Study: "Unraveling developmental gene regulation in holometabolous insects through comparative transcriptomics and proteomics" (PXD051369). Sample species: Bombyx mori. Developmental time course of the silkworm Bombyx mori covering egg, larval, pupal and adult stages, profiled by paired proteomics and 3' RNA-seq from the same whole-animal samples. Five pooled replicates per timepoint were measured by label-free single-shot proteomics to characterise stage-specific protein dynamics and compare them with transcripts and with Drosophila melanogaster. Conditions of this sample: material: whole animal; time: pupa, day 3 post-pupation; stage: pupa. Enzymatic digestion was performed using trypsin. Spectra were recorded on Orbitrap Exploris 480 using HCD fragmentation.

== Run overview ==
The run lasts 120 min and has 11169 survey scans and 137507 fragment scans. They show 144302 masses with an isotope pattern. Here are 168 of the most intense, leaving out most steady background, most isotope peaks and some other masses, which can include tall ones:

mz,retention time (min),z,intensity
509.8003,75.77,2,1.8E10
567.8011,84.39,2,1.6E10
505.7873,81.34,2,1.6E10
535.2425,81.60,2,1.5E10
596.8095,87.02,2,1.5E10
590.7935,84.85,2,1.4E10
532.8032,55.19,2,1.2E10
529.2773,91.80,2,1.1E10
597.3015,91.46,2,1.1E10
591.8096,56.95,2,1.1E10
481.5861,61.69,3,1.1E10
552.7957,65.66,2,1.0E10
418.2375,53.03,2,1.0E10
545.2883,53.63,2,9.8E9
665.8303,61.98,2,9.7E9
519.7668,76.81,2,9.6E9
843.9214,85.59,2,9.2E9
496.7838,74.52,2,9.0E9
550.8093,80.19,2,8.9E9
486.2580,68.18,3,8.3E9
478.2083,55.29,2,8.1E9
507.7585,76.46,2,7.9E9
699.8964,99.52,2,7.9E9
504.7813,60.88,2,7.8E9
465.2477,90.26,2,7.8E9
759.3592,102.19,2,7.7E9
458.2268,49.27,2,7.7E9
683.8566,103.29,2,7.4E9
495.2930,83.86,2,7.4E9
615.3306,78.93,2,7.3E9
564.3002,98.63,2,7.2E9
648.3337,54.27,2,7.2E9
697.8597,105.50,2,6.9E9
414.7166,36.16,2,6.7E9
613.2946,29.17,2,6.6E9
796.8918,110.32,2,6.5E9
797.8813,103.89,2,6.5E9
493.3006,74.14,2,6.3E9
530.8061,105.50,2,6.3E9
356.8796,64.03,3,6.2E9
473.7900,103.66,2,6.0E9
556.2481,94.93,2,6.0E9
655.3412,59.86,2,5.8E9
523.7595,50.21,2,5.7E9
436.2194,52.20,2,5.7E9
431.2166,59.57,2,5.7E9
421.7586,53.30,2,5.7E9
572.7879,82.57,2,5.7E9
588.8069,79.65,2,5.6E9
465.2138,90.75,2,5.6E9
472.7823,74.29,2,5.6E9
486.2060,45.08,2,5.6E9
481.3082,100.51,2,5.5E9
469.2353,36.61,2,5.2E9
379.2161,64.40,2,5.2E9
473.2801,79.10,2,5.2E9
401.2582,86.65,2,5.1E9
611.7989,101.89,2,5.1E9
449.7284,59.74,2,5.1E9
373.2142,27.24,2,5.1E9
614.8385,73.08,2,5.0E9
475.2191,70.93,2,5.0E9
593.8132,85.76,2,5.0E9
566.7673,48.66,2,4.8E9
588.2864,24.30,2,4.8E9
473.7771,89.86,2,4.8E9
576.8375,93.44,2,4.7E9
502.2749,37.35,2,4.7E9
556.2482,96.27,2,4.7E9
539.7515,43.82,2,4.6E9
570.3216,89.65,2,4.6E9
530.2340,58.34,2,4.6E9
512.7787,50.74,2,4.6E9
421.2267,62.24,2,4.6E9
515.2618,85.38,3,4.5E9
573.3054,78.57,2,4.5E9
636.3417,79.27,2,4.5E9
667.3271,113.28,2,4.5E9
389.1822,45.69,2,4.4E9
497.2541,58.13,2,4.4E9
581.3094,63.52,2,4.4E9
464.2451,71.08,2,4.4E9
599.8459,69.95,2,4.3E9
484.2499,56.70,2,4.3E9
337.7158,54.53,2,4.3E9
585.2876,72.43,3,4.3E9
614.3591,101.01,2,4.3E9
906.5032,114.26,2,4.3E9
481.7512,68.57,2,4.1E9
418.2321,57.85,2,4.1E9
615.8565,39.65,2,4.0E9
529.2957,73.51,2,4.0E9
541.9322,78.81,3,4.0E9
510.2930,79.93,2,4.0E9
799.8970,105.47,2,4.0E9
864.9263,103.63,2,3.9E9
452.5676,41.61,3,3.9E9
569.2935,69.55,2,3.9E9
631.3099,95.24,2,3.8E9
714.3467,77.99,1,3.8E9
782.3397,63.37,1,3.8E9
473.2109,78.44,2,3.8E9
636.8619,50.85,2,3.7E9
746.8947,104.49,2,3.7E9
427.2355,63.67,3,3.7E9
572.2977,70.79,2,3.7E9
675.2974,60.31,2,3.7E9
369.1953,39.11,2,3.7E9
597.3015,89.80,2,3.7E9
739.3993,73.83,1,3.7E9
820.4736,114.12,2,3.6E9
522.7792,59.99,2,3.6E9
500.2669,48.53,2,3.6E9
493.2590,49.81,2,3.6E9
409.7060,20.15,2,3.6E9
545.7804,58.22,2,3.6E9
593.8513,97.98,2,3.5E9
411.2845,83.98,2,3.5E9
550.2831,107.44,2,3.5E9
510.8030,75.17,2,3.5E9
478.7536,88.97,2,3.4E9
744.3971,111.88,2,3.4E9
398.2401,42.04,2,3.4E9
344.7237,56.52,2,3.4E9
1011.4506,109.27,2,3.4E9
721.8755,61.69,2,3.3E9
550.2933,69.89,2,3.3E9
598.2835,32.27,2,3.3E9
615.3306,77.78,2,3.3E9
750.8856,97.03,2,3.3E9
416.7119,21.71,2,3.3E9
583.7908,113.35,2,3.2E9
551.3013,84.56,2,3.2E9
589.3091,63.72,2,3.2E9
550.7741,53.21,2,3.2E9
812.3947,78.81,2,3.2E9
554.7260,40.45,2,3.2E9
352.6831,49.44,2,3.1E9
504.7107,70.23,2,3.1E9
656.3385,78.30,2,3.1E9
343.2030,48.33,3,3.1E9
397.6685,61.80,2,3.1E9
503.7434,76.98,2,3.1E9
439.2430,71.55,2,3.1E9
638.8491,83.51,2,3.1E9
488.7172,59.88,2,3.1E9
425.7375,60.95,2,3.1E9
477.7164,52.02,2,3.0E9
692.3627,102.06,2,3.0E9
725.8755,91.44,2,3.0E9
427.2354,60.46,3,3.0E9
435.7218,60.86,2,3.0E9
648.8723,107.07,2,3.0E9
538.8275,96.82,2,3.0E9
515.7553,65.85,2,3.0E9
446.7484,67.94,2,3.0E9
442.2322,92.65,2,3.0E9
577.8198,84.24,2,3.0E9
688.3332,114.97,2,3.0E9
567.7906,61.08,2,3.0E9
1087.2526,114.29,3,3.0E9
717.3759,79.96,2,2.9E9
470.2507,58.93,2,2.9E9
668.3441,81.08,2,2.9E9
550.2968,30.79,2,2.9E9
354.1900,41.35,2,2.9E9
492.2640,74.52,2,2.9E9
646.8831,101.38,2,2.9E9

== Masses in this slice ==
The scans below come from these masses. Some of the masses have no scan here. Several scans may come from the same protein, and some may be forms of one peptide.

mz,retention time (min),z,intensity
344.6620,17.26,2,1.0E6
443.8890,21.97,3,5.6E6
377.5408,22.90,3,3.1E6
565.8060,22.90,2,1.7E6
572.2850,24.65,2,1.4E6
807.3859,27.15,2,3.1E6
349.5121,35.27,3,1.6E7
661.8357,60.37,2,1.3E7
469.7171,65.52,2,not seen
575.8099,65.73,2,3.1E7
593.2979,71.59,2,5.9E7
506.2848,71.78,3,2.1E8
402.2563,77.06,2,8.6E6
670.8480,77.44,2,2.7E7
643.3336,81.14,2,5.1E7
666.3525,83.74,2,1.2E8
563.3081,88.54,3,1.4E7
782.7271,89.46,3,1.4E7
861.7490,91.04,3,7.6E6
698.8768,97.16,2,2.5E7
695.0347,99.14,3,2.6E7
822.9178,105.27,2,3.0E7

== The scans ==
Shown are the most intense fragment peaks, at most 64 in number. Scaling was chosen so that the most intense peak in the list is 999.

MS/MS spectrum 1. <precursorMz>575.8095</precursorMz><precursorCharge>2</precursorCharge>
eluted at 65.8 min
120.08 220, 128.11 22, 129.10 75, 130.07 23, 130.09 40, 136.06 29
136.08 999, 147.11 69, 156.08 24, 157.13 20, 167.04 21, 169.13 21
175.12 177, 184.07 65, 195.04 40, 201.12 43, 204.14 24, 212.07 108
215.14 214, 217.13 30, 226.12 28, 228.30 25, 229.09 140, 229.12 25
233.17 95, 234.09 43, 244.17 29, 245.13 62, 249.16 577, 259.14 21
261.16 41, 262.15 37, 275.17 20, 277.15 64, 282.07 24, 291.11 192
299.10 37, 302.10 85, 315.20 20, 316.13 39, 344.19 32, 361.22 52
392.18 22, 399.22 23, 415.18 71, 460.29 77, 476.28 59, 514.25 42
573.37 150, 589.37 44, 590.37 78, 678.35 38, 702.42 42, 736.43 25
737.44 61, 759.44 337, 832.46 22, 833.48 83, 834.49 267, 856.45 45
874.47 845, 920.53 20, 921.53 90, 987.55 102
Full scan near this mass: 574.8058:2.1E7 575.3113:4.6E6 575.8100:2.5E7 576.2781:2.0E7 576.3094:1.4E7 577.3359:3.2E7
Top hit: YIDGELVVSR
Confidence in the match: confident
Protein: Protein sleepless (A0A8R2AU50)
Explained peaks: {"immonium Y": 136.08, "y(1)+": 175.12, "int(ID-CO)": 201.12, "int(ID)": 229.12, "y(2)-NH3+": 245.13, "a(2)+": 249.16, "b(2)-H2O+": 259.14, "y(2)+": 262.15, "b(2)+": 277.15, "int(DGE)": 302.10, "y(3)-NH3+": 344.19, "y(3)+": 361.22, "b(3)+": 392.18, "int(GELV)": 399.22, "int(IDGE)": 415.18, "y(4)+": 460.29, "y(5)+": 573.37, "y(6)+": 702.42, "y(7)+": 759.44, "y(8)-H2O+": 856.45, "y(8)+": 874.47, "y(9)+": 987.55}
Likely co-fragmented peptide: NNSPFLTVTR, charge 2, m/z 574.81; its peaks: b(2)+ 229.09, b(3)+ 316.13, y(4)+ 476.28, y(5)+ 589.37, y(6)+ 736.43, y(8)+ 920.53

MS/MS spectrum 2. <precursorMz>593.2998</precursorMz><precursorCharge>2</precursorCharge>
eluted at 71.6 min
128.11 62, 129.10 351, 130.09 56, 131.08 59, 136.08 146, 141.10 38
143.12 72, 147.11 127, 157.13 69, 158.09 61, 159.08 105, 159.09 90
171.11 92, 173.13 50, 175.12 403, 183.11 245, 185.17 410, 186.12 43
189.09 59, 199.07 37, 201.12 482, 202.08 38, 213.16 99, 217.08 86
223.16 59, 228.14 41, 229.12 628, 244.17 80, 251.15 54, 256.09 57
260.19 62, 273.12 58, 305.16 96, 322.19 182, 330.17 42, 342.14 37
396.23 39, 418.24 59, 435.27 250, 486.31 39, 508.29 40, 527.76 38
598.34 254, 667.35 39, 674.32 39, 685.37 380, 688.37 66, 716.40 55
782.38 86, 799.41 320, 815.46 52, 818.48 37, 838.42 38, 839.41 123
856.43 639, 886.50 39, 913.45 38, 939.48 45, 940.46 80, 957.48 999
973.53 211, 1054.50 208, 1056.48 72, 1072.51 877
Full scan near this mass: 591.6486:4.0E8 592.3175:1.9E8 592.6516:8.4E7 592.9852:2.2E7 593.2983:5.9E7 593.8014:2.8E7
Top hit: IDTGNSYLFR
Confidence in the match: confident
Protein: Protein sleepless (A0A8R2AU50)
Explained peaks: {"int(TG-CO)": 131.08, "immonium Y": 136.08, "y(1)-NH3+": 158.09, "int(TG)": 159.08, "y(1)+": 175.12, "int(DT-CO)": 189.09, "int(DT-H2O)": 199.07, "a(2)+": 201.12, "int(NS)": 202.08, "int(DT)": 217.08, "b(2)+": 229.12, "int(TGN)": 273.12, "y(2)-NH3+": 305.16, "y(2)+": 322.19, "b(3)+": 330.17, "y(3)-NH3+": 418.24, "y(3)+": 435.27, "y(9)-H2O++": 527.76, "y(4)+": 598.34, "y(5)-H2O+": 667.35, "y(5)+": 685.37, "y(6)-NH3+": 782.38, "y(6)+": 799.41, "y(7)-H2O+": 838.42, "y(7)-NH3+": 839.41, "y(7)+": 856.43, "y(8)-H2O+": 939.48, "y(8)-NH3+": 940.46, "y(8)+": 957.48, "y(9)-H2O+": 1054.50, "y(9)+": 1072.51}

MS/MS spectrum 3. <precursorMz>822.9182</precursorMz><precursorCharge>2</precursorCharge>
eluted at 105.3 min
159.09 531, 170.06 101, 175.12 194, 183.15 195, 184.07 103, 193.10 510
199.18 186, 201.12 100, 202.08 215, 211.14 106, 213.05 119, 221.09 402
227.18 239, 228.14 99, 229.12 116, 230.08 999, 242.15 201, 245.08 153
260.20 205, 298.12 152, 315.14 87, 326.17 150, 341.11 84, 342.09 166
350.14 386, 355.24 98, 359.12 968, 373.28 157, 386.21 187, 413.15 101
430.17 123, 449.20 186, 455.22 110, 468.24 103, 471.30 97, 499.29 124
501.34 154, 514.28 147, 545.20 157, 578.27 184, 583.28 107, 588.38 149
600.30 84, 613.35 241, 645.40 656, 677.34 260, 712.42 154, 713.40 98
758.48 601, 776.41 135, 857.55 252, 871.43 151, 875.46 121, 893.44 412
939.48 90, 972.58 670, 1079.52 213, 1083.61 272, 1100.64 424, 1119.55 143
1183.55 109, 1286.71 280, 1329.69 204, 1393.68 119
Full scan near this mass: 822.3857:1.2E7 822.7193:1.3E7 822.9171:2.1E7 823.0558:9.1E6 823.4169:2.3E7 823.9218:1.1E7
Top hit: NDEWQDVLGSGALLK
Confidence in the match: confident
Protein: peptidylprolyl isomerase (101736506, A0A8R2AJI8)
Explained peaks: {"immonium W": 159.09, "int(LL-CO)": 199.18, "a(2)+": 202.08, "b(2)-NH3+": 213.05, "int(LL)": 227.18, "b(2)+": 230.08, "int(GAL)": 242.15, "int(DE)": 245.08, "y(2)+": 260.20, "int(WQ)": 315.14, "b(3)-H2O+": 341.11, "b(3)-NH3+": 342.09, "int(GALL)": 355.24, "b(3)+": 359.12, "y(3)+": 373.28, "int(WQD)": 430.17, "y(5)+": 501.34, "b(4)+": 545.20, "y(6)+": 588.38, "y(7)+": 645.40, "y(8)+": 758.48, "y(9)+": 857.55, "y(10)+": 972.58, "y(11)-NH3+": 1083.61, "y(11)+": 1100.64, "y(12)+": 1286.71}

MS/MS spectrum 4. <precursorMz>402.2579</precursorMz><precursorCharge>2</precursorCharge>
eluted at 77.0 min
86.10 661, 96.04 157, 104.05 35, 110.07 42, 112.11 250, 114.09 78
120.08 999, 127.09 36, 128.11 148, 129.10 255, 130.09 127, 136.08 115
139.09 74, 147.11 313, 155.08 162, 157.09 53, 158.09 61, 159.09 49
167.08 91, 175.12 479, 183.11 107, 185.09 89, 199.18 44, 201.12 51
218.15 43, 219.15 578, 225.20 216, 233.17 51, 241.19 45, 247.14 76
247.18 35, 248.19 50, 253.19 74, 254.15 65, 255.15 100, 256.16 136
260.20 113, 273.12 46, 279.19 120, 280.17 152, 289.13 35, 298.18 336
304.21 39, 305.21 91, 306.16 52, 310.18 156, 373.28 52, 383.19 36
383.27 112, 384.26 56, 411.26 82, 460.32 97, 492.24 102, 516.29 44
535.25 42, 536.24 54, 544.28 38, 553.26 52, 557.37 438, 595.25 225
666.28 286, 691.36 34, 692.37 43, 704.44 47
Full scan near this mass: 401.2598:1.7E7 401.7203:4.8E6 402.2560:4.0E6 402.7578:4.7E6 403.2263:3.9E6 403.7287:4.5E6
Top hit: VFPSLIK
Confidence in the match: probable
Protein: Exosome complex component RRP4 (A0A8R2M3X1)
Explained peaks: {"immonium L/I": 86.10, "immonium F": 120.08, "y(1)-H2O+": 129.10, "y(1)-NH3+": 130.09, "y(1)+": 147.11, "int(PS-H2O)": 167.08, "int(SL-H2O)": 183.11, "int(PS)": 185.09, "int(SL)": 201.12, "a(2)+": 219.15, "b(2)+": 247.14, "y(2)+": 260.20, "y(5)++": 279.19, "int(PSL-H2O)": 280.17, "int(PSL)": 298.18, "y(3)+": 373.28, "int(PSLI)": 411.26, "y(4)+": 460.32, "y(5)+": 557.37, "y(6)+": 704.44}

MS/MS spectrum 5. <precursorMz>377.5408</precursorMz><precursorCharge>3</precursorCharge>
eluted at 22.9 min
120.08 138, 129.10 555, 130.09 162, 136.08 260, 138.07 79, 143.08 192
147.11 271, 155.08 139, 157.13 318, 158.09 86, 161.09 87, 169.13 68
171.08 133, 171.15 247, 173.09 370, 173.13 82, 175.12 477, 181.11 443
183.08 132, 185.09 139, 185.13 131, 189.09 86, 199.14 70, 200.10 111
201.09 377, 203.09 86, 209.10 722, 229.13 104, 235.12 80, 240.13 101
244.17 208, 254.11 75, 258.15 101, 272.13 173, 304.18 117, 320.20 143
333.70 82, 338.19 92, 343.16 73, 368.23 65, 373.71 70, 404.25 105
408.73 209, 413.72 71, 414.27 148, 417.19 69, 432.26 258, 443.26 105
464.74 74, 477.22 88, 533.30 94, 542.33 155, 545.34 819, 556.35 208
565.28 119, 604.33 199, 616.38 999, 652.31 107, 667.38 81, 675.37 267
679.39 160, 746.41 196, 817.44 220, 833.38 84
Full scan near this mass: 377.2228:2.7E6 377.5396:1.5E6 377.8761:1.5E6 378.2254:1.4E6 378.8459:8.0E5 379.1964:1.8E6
Top hit: LAEAAAAEKEK
Confidence in the match: confident
Protein: peptidylprolyl isomerase (101736506, A0A8R2AJI8)
Explained peaks: {"y(1)-H2O+": 129.10, "y(1)-NH3+": 130.09, "y(1)+": 147.11, "a(2)+": 157.13, "b(2)+": 185.13, "y(2)-H2O+": 258.15, "y(6)++": 338.19, "y(7)++": 373.71, "y(3)+": 404.25, "y(9)-H2O++": 464.74, "y(4)+": 533.30, "y(5)+": 604.33, "y(6)+": 675.37, "y(7)+": 746.41, "y(8)+": 817.44}

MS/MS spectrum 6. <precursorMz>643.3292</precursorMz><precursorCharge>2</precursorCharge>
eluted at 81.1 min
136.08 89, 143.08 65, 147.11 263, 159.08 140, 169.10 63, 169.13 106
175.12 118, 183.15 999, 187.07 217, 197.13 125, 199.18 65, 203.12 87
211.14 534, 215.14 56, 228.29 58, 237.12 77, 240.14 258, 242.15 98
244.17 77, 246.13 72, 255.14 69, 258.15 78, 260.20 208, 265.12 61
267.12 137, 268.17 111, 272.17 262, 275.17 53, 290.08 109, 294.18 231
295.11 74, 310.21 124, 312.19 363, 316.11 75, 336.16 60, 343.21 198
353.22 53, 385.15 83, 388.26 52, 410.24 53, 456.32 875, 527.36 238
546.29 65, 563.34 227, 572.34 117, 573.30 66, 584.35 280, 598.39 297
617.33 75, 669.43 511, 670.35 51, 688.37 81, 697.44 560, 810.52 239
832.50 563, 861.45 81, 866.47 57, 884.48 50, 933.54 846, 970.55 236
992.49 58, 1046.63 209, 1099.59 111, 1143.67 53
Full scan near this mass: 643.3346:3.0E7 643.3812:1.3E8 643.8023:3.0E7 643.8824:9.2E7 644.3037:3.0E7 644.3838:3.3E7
Top hit: GEEC(+57.02)ILQLAPR
Confidence in the match: probable
Protein: peptidylprolyl isomerase (101736506, A0A8R2AJI8)
Explained peaks: {"a(2)+": 159.08, "y(1)+": 175.12, "b(2)+": 187.07, "y(2)-NH3+": 255.14, "y(2)+": 272.17, "b(3)+": 316.11, "y(3)+": 343.21, "int(QLAP)": 410.24, "y(5)+": 584.35, "y(6)+": 697.44, "y(7)+": 810.52, "y(8)+": 970.55, "y(9)+": 1099.59}

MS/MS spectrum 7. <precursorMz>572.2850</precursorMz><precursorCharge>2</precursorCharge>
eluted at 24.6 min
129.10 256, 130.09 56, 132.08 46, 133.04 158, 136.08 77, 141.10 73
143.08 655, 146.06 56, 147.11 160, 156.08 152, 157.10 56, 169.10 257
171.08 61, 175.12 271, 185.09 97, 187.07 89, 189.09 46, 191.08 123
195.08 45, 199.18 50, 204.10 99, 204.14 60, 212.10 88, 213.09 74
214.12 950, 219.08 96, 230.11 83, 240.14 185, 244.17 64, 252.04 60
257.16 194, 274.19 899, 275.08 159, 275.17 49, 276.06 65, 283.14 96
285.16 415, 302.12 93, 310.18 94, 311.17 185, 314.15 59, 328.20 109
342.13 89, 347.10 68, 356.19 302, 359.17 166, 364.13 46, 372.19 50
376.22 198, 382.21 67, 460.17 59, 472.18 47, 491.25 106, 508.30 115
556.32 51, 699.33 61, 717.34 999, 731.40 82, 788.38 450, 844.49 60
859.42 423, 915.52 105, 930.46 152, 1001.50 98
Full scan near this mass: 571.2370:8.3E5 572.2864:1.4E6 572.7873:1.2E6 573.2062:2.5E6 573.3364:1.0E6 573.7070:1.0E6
Top hit: AAAAAAPEDTGAK
Confidence in the match: confident
Protein: peptidylprolyl isomerase (101736506, A0A8R2AJI8)
Explained peaks: {"y(1)-H2O+": 129.10, "y(1)-NH3+": 130.09, "int(AP-CO)": 141.10, "b(2)+": 143.08, "y(1)+": 147.11, "int(AP)": 169.10, "int(TGA-H2O)": 212.10, "b(3)+": 214.12, "int(TGA)": 230.11, "int(AAP)": 240.14, "y(3)-H2O+": 257.16, "y(3)+": 275.17, "b(4)+": 285.16, "int(AAAP)": 311.17, "int(PED)": 342.13, "b(5)+": 356.19, "y(7)++": 359.17, "y(4)+": 376.22, "y(5)+": 491.25, "y(7)-H2O+": 699.33, "y(7)+": 717.34, "y(8)+": 788.38, "y(9)+": 859.42, "y(10)+": 930.46, "y(11)+": 1001.50}

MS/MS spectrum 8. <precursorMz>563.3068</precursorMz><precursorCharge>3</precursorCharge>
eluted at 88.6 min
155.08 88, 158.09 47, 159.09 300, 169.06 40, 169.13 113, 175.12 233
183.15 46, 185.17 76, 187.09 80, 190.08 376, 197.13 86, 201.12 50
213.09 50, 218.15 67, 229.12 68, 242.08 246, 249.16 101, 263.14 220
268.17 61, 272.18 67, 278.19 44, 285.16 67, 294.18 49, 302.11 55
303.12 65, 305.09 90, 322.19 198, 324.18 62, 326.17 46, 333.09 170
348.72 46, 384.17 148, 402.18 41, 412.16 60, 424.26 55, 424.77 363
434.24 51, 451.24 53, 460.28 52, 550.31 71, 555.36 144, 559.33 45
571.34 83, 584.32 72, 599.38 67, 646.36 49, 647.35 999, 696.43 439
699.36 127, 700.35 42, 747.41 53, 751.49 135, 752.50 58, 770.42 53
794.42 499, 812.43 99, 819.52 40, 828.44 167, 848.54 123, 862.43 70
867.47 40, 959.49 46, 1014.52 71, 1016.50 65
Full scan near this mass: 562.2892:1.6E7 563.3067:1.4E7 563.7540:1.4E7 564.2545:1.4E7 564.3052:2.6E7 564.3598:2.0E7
Top hit: YKGPIIGPDTWLEAK
Confidence in the match: probable
Protein: peptidylprolyl isomerase (101736506, A0A8R2AJI8)
Explained peaks: {"immonium W": 159.09, "y(2)-NH3+": 201.12, "y(2)+": 218.15, "y(4)+": 460.28, "b(5)+": 559.33, "y(5)+": 646.36, "y(6)+": 747.41, "y(7)+": 862.43, "y(8)+": 959.49, "y(9)+": 1016.50}

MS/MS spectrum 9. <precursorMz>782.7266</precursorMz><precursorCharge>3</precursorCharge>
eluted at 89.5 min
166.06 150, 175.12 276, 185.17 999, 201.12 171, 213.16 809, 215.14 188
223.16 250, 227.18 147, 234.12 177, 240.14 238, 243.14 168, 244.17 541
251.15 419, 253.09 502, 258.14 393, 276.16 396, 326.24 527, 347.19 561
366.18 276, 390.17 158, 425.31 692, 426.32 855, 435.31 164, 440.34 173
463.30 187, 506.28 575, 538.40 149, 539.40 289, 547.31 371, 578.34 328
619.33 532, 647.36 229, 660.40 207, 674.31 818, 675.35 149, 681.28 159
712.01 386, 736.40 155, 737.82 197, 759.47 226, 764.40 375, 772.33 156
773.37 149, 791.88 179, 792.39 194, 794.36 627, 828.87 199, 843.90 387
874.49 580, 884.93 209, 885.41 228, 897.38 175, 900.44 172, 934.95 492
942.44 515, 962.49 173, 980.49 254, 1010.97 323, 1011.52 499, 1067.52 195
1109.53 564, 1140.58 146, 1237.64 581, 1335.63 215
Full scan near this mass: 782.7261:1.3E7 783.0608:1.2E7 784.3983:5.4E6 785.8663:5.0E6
Top hit: LVLHDWSEEPEHDVLSIAEK
Confidence in the match: confident
Protein: peptidylprolyl isomerase (101736506, A0A8R2AJI8)
Explained peaks: {"a(2)+": 185.17, "int(LS)": 201.12, "b(2)+": 213.16, "int(LH-CO)": 223.16, "int(LH)": 251.15, "int(HD)": 253.09, "y(2)-H2O+": 258.14, "y(2)+": 276.16, "b(3)+": 326.24, "y(3)+": 347.19, "int(LHD)": 366.18, "a(4)+": 435.31, "b(4)+": 463.30, "y(9)++": 506.28, "y(5)+": 547.31, "y(11)++": 619.33, "y(6)+": 660.40, "y(17)+++": 674.31, "y(18)+++": 712.01, "y(7)+": 759.47, "b(6)+": 764.40, "y(14)++": 791.88, "b(13)++": 794.36, "b(14)++": 843.90, "y(8)+": 874.49, "y(15)++": 884.93, "b(15)++": 900.44, "b(16)-H2O++": 934.95, "y(16)++": 942.44, "b(8)-H2O+": 962.49, "b(8)+": 980.49, "y(17)++": 1010.97, "y(18)++": 1067.52, "b(9)+": 1109.53, "y(10)+": 1140.58, "y(11)+": 1237.64, "b(11)+": 1335.63}

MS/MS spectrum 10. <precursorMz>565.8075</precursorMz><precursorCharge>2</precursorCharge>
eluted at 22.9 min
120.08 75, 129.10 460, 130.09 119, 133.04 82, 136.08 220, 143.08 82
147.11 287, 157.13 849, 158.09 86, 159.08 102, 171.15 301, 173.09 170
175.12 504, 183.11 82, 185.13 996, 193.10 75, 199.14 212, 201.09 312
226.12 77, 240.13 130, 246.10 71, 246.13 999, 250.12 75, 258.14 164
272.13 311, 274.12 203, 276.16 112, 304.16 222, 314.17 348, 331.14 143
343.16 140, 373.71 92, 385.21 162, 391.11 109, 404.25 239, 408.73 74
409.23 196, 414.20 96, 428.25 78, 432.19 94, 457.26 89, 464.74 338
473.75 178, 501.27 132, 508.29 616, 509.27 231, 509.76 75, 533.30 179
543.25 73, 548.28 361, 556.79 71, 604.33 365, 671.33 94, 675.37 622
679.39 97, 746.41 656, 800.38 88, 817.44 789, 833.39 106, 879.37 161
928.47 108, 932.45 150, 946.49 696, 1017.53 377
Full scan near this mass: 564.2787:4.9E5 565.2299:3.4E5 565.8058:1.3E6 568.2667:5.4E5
Same neutral mass as scan 5, at another charge and at about the same time. Recurring here: scan 5's y(1)+, y(3)+, y(4)+, y(5)+, y(6)+, y(7)+, y(7)++ and y(8)+.
Top hit: LAEAAAAEKEK
Confidence in the match: confident
Protein: peptidylprolyl isomerase (101736506, A0A8R2AJI8)
Explained peaks: {"y(1)-H2O+": 129.10, "y(1)-NH3+": 130.09, "int(AA)": 143.08, "y(1)+": 147.11, "a(2)+": 157.13, "int(AE-CO)": 173.09, "b(2)+": 185.13, "int(AE)": 201.09, "y(2)-H2O+": 258.14, "int(AEA)": 272.13, "y(2)+": 276.16, "b(3)+": 314.17, "int(AEAA)": 343.16, "y(7)++": 373.71, "b(4)+": 385.21, "y(3)+": 404.25, "y(8)++": 409.23, "y(9)-H2O++": 464.74, "y(9)++": 473.75, "y(10)++": 509.27, "y(4)+": 533.30, "y(5)+": 604.33, "y(6)+": 675.37, "y(7)+": 746.41, "y(8)+": 817.44, "y(9)-H2O+": 928.47, "y(9)+": 946.49, "y(10)+": 1017.53}

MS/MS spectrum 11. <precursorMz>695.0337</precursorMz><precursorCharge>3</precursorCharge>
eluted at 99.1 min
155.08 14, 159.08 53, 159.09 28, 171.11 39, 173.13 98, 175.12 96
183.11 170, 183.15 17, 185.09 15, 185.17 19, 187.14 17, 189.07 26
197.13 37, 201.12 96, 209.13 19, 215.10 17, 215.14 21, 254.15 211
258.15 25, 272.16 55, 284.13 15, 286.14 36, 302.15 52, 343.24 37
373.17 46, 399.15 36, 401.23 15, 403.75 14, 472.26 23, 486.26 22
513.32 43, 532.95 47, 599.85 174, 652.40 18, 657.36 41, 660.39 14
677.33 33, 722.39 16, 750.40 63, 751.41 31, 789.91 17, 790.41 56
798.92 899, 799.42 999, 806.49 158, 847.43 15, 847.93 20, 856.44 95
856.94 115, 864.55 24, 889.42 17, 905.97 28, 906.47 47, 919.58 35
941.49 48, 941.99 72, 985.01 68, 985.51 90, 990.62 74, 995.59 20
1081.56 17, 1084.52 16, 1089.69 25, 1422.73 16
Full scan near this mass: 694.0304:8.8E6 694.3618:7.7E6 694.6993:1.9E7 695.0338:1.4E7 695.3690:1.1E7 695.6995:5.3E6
Top hit: ISAVDPGEDWMIVRPLQR with an M+1 precursor
Confidence in the match: confident
Protein: Glucosamine 6-phosphate N-acetyltransferase (692816, A0A8R2DKI6)
Explained peaks: {"int(PG)": 155.08, "int(SA)": 159.08, "immonium W": 159.09, "int(AV)": 171.11, "a(2)+": 173.13, "y(1)+": 175.12, "b(2)-H2O+": 183.11, "b(2)+": 201.12, "int(VD)": 215.10, "b(3)-H2O+": 254.15, "int(SAV)": 258.15, "b(3)+": 272.16, "int(PGE)": 284.13, "int(AVD)": 286.14, "int(SAVD)": 373.17, "int(DPGE)": 399.15, "y(4)+": 513.32, "y(9)++": 599.85, "y(5)-NH3+": 652.40, "y(10)++": 657.36, "y(12)++": 750.40, "y(13)-H2O++": 789.91, "y(13)-NH3++": 790.41, "y(13)++": 798.92, "y(13)++ M+1": 799.42, "y(14)-H2O++": 847.43, "y(14)-H2O++ M+1": 847.93, "y(14)++": 856.44, "y(14)++ M+1": 856.94, "y(15)++": 905.97, "y(15)++ M+1": 906.47, "y(16)++": 941.49, "y(16)++ M+1": 941.99, "y(17)++": 985.01, "y(17)++ M+1": 985.51, "y(8)-NH3+": 995.59}

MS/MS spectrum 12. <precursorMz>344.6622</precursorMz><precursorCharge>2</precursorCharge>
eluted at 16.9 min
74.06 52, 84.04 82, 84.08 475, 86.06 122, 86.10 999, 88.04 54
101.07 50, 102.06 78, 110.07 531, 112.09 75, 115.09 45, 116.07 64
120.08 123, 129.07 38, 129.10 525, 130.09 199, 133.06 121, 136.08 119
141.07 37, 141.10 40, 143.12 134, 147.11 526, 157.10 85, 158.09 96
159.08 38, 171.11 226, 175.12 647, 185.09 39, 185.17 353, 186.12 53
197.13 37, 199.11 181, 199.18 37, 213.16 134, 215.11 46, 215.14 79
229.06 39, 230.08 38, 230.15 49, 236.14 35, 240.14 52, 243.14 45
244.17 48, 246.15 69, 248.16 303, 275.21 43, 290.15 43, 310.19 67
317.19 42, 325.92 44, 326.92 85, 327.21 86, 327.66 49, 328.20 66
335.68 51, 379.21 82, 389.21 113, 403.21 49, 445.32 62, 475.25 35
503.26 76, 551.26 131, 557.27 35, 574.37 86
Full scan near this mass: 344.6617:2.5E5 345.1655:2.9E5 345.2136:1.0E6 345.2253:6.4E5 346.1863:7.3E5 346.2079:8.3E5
Top hit: no reliable match

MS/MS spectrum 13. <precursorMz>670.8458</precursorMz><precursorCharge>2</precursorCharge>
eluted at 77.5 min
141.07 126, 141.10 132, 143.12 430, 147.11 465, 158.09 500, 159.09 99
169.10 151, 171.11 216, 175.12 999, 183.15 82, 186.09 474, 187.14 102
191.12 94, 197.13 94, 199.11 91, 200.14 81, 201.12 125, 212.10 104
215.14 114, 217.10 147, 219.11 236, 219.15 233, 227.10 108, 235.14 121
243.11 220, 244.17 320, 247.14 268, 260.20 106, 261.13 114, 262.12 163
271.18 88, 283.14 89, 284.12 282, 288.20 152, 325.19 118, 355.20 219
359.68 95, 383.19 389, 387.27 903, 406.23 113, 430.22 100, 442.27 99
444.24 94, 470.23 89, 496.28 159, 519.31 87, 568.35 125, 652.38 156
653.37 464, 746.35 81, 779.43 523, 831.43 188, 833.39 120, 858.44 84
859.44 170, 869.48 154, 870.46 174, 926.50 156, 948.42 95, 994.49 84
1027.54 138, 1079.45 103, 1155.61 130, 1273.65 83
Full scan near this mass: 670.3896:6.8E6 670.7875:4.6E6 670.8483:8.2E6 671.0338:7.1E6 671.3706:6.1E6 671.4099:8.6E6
Top hit: NAGATFPYLTASK
Confidence in the match: confident
Protein: Protein sleepless (A0A8R2AU50)
Explained peaks: {"y(1)+": 147.11, "a(2)+": 158.09, "b(2)+": 186.09, "b(3)+": 243.11, "y(4)+": 406.23, "y(5)+": 519.31, "y(7)+": 779.43, "y(8)+": 926.50, "y(9)+": 1027.54, "y(11)+": 1155.61}

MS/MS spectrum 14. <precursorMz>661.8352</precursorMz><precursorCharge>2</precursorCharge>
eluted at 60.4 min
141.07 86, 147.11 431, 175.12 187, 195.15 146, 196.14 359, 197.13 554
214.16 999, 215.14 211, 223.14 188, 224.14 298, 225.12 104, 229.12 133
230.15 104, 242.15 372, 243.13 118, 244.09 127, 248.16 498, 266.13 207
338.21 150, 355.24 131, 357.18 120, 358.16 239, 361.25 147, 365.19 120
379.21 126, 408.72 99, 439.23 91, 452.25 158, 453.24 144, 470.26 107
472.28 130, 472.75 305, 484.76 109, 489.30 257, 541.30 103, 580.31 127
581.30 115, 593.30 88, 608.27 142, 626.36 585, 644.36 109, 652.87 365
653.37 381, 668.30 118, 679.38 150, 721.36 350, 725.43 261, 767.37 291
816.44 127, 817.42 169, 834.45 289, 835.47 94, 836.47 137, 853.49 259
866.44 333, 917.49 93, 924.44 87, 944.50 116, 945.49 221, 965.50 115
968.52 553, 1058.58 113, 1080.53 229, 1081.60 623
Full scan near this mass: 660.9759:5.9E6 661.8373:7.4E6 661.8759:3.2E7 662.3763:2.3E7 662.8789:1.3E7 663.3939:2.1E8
Top hit: LEDVVVNDTYR
Confidence in the match: probable
Protein: Glucosamine 6-phosphate N-acetyltransferase (692816, A0A8R2DKI6)
Explained peaks: {"y(1)+": 175.12, "a(2)+": 215.14, "b(2)-H2O+": 225.12, "b(2)+": 243.13, "b(3)+": 358.16, "y(3)+": 439.23, "y(5)+": 668.30, "y(6)+": 767.37, "y(7)+": 866.44, "y(8)+": 965.50, "y(9)+": 1080.53}
Likely co-fragmented peptide: QLLDQVHQITK, charge 2, m/z 661.88; its peaks: y(1)+ 147.11, b(2)+ 242.15, y(2)+ 248.16, y(3)+ 361.25, b(4)+ 470.26, y(4)+ 489.30, y(5)+ 626.36, y(6)+ 725.43, b(7)+ 834.45, y(7)+ 853.49, y(8)+ 968.52, y(9)+ 1081.60

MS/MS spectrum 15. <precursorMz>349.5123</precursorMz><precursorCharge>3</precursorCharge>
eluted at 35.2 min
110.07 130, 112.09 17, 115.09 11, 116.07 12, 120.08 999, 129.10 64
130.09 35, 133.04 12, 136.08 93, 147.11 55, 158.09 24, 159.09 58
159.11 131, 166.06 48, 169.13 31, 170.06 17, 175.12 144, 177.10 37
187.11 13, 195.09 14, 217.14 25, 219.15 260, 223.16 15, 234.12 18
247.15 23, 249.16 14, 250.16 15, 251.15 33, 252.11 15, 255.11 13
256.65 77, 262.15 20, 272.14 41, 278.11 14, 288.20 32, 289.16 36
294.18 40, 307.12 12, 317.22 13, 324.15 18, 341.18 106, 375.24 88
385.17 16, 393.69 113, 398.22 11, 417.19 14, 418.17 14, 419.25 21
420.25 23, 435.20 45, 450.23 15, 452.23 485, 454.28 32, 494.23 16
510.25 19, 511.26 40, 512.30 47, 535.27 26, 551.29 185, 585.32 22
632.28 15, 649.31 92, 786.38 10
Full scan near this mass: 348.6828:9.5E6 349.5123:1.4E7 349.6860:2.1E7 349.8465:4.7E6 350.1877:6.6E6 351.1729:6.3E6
Top hit: FIHNC(+57.02)SLR
Confidence in the match: confident
Protein: Glucosamine 6-phosphate N-acetyltransferase (692816, A0A8R2DKI6)
Explained peaks: {"immonium H": 110.07, "immonium R-NH3": 112.09, "immonium F": 120.08, "immonium C(cam)": 133.04, "y(1)-NH3+": 158.09, "y(1)+": 175.12, "int(IH-CO)": 223.16, "int(IH)": 251.15, "int(HN)": 252.11, "y(2)+": 288.20, "y(3)+": 375.24, "y(6)-NH3++": 385.17, "y(6)++": 393.69, "b(3)+": 398.22, "y(7)++": 450.23, "y(4)+": 535.27, "y(5)-NH3+": 632.28, "y(5)+": 649.31, "y(6)+": 786.38}

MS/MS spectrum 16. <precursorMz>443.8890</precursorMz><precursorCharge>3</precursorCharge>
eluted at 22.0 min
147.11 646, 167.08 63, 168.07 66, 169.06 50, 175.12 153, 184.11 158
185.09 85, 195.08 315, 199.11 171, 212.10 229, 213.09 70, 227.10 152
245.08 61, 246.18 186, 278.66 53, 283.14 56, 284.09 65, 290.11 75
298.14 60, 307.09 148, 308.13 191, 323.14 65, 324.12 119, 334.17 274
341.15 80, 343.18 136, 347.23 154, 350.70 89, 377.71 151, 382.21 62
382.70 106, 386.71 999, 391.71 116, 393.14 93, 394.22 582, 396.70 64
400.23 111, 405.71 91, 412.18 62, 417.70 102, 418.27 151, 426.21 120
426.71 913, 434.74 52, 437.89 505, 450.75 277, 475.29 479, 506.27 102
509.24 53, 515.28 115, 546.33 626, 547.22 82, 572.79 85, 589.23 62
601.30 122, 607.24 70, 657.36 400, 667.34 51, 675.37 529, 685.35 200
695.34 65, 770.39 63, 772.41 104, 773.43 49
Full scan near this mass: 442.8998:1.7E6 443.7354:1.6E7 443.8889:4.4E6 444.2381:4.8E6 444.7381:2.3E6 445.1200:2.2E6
Top hit: QGDEISGSRPQR
Confidence in the match: confident
Protein: peptidylprolyl isomerase (101736506, A0A8R2AJI8)
Explained peaks: {"b(2)-NH3+": 169.06, "y(1)+": 175.12, "b(3)-NH3+": 284.09, "y(6)++": 350.70, "y(7)++": 394.22, "y(3)+": 400.23, "precursor-H2O+++": 437.89, "y(8)++": 450.75, "y(9)-H2O++": 506.27, "y(9)++": 515.28, "y(10)++": 572.79, "y(11)++": 601.30, "y(7)-NH3+": 770.39}
Likely co-fragmented peptide: NPEAGATVK, charge 2, m/z 443.74; its peaks: y(1)+ 147.11, b(2)+ 212.10, y(2)+ 246.18, b(3)+ 341.15, y(3)+ 347.23, b(4)+ 412.18, y(4)+ 418.27, y(5)+ 475.29, y(6)+ 546.33, y(7)+ 675.37

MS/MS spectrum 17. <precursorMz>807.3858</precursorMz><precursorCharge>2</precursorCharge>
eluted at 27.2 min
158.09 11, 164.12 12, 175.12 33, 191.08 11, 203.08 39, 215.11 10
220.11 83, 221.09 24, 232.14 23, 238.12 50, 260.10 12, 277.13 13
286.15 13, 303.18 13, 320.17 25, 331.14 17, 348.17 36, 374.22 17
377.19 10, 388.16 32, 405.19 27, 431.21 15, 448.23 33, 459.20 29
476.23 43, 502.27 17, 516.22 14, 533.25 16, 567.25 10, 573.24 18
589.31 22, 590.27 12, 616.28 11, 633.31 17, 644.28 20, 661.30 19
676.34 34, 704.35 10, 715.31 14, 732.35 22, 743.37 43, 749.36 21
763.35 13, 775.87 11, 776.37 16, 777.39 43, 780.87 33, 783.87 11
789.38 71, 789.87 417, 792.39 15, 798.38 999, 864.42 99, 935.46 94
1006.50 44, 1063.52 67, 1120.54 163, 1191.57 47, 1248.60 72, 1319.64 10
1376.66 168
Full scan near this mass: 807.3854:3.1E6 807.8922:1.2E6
Top hit: not identified

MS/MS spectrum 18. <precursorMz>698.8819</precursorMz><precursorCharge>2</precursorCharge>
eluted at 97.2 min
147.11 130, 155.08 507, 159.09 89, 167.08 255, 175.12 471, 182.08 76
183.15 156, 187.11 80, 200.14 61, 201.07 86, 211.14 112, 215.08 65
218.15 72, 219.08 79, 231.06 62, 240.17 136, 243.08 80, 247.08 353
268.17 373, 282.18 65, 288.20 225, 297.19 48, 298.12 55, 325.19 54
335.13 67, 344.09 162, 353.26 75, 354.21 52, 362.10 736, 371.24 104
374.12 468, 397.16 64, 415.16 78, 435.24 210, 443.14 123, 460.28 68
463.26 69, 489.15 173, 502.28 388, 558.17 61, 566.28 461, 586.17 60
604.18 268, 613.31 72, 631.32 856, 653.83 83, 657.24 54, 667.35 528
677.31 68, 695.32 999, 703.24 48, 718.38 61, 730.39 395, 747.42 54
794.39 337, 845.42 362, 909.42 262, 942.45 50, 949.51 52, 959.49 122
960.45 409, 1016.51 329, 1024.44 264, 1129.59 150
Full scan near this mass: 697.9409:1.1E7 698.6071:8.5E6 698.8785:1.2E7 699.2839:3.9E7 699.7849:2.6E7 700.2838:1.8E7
Relative to scan 8, the neutral mass is about 291.15 Da lighter. Shared peaks include scan 8's y(2)+, y(4)+, y(8)+ and y(9)+.
Top hit: GPIIGPDTWLEAK
Confidence in the match: probable
Protein: peptidylprolyl isomerase (101736506, A0A8R2AJI8)
Explained peaks: {"y(1)+": 147.11, "b(2)+": 155.08, "immonium W": 159.09, "y(2)-H2O+": 200.14, "y(2)+": 218.15, "a(3)+": 240.17, "b(3)+": 268.17, "y(4)+": 460.28, "y(8)-NH3+": 942.45, "y(8)+": 959.49, "y(9)+": 1016.51, "y(10)+": 1129.59}

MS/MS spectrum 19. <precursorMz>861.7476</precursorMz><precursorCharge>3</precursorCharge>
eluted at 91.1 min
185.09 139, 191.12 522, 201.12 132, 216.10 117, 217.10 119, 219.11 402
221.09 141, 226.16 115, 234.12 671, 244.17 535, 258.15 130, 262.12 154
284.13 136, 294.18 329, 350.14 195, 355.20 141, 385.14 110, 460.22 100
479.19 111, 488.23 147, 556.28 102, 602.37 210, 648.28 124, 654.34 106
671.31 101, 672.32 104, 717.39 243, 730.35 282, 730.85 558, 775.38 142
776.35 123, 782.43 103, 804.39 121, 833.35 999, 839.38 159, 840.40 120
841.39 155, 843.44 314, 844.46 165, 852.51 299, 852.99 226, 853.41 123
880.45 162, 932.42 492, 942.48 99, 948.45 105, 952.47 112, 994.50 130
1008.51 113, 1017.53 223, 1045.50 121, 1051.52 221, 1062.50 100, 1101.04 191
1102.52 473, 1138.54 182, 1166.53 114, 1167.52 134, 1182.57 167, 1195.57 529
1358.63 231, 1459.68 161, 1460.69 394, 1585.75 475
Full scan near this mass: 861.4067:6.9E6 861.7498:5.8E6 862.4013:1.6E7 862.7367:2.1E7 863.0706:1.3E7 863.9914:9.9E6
Top hit: FAYGEMGLKPGESLGLVGQC(+57.02)DEPK with an M+1 precursor
Confidence in the match: probable
Protein: peptidylprolyl isomerase (101736506, A0A8R2AJI8)
Explained peaks: {"a(2)+": 191.12, "b(2)+": 219.11, "y(2)-H2O+": 226.16, "y(2)+": 244.17, "int(SLG)": 258.15, "int(PGE)": 284.13, "int(YGE)": 350.14, "y(3)-H2O+": 355.20, "y(4)+": 488.23, "y(5)+": 648.28, "y(7)+": 833.35, "y(8)+": 932.42, "y(18)++": 942.48, "y(9)+": 1045.50, "y(21)++": 1101.04, "y(10)+": 1102.52, "y(22)++": 1182.57, "y(15)+": 1585.75}

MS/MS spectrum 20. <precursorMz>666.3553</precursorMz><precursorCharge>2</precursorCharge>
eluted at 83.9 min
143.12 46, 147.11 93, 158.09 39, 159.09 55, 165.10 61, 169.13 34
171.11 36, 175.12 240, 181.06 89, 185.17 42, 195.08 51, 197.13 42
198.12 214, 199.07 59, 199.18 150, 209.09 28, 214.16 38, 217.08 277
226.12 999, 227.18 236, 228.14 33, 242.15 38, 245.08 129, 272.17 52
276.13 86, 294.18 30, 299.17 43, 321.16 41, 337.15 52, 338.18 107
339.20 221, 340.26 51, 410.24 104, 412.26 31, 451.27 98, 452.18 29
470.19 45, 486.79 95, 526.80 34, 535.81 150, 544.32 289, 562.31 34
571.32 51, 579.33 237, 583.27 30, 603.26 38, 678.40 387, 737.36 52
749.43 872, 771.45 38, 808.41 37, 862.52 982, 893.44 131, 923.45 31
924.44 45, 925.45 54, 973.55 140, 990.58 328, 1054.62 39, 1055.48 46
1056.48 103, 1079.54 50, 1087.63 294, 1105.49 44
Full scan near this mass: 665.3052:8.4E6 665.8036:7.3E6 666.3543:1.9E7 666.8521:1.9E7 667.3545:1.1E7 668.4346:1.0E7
Top hit: DEPQLAVQLYR
Confidence in the match: confident
Protein: peptidylprolyl isomerase (101736506, A0A8R2AJI8)
Explained peaks: {"int(AV-CO)": 143.12, "y(1)-NH3+": 158.09, "int(AV)": 171.11, "y(1)+": 175.12, "int(PQ-CO)": 198.12, "int(QL-CO)": 214.16, "a(2)+": 217.08, "int(PQ)": 226.12, "int(VQ)": 228.14, "int(QL)": 242.15, "b(2)+": 245.08, "int(AVQ)": 299.17, "y(2)-NH3+": 321.16, "y(2)+": 338.18, "int(PQL)": 339.20, "int(PQLA)": 410.24, "int(QLAV)": 412.26, "y(3)+": 451.27, "b(4)-H2O+": 452.18, "b(4)+": 470.19, "y(9)-NH3++": 535.81, "y(9)++": 544.32, "y(4)-NH3+": 562.31, "y(4)+": 579.33, "b(5)+": 583.27, "y(5)+": 678.40, "y(6)+": 749.43, "y(7)+": 862.52, "y(8)-NH3+": 973.55, "y(8)+": 990.58, "y(9)+": 1087.63}

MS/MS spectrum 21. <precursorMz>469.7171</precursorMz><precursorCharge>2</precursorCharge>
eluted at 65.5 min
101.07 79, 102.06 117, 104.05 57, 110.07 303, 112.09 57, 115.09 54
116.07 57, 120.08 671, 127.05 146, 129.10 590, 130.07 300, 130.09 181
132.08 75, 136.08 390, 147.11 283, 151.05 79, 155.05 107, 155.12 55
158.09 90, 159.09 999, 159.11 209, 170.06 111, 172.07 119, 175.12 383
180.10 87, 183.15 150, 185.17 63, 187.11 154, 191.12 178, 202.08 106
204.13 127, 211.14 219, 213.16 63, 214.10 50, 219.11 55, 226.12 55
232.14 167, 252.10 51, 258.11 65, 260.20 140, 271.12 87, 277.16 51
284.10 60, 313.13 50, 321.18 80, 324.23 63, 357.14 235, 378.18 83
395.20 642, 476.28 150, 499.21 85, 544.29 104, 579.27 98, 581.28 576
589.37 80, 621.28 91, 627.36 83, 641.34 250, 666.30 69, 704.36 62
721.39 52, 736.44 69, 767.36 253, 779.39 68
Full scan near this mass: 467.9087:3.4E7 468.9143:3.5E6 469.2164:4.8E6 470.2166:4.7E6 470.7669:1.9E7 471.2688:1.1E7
Top hit: GNWWYGR
Confidence in the match: probable
Protein: peptidylprolyl isomerase (101736506, A0A8R2AJI8)
Explained peaks: {"immonium R-NH3": 112.09, "immonium Y": 136.08, "b(2)-NH3+": 155.05, "y(1)-NH3+": 158.09, "immonium W": 159.09, "b(2)+": 172.07, "y(1)+": 175.12, "y(2)+": 232.14, "y(3)-NH3+": 378.18, "y(3)+": 395.20, "y(4)+": 581.28, "y(5)+": 767.36}

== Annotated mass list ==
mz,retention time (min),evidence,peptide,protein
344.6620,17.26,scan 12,unlabelled,-
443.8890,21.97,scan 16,QGDEISGSRPQR,peptidylprolyl isomerase (A0A8R2AJI8)
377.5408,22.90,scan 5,LAEAAAAEKEK,peptidylprolyl isomerase (A0A8R2AJI8)
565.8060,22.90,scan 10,LAEAAAAEKEK,peptidylprolyl isomerase (A0A8R2AJI8)
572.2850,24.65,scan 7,AAAAAAPEDTGAK,peptidylprolyl isomerase (A0A8R2AJI8)
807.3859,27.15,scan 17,unlabelled,-
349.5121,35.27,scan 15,FIHNC(+57.02)SLR,Glucosamine 6-phosphate N-acetyltransferase (A0A8R2DKI6)
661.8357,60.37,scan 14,LEDVVVNDTYR,Glucosamine 6-phosphate N-acetyltransferase (A0A8R2DKI6)
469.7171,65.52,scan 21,GNWWYGR,peptidylprolyl isomerase (A0A8R2AJI8)
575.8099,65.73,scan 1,YIDGELVVSR,Protein sleepless (A0A8R2AU50)
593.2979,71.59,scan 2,IDTGNSYLFR,Protein sleepless (A0A8R2AU50)
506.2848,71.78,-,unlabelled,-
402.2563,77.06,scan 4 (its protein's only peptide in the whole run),VFPSLIK,Exosome complex component RRP4 (A0A8R2M3X1) (rests on one peptide)
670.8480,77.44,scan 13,NAGATFPYLTASK,Protein sleepless (A0A8R2AU50)
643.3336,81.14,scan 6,GEEC(+57.02)ILQLAPR,peptidylprolyl isomerase (A0A8R2AJI8)
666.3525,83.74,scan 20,DEPQLAVQLYR,peptidylprolyl isomerase (A0A8R2AJI8)
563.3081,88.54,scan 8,YKGPIIGPDTWLEAK,peptidylprolyl isomerase (A0A8R2AJI8)
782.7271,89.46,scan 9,LVLHDWSEEPEHDVLSIAEK,peptidylprolyl isomerase (A0A8R2AJI8)
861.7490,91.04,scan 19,FAYGEMGLKPGESLGLVGQC(+57.02)DEPK with an M+1 precursor,peptidylprolyl isomerase (A0A8R2AJI8)
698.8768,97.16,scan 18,GPIIGPDTWLEAK,peptidylprolyl isomerase (A0A8R2AJI8)
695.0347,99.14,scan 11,ISAVDPGEDWMIVRPLQR with an M+1 precursor,Glucosamine 6-phosphate N-acetyltransferase (A0A8R2DKI6)
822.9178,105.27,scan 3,NDEWQDVLGSGALLK,peptidylprolyl isomerase (A0A8R2AJI8)

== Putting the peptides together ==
- Scans 1, 2 and 13: 3 peptides of Protein sleepless (A0A8R2AU50). These scans cover residues 44-53, 60-72 and 81-90 of its 149 residues.
- Scans 3, 5, 6, 7, 8, 9, 10, 16, 18, 19, 20 and 21: 11 peptides of peptidylprolyl isomerase (101736506, A0A8R2AJI8). These scans cover residues 33-43, 49-63, 68-79, 127-196, 207-224 and 320-332 of its 407 residues.
- Scans 11, 14 and 15: 3 peptides of Glucosamine 6-phosphate N-acetyltransferase (692816, A0A8R2DKI6). These scans cover residues 39-56, 119-126 and 129-139 of its 199 residues.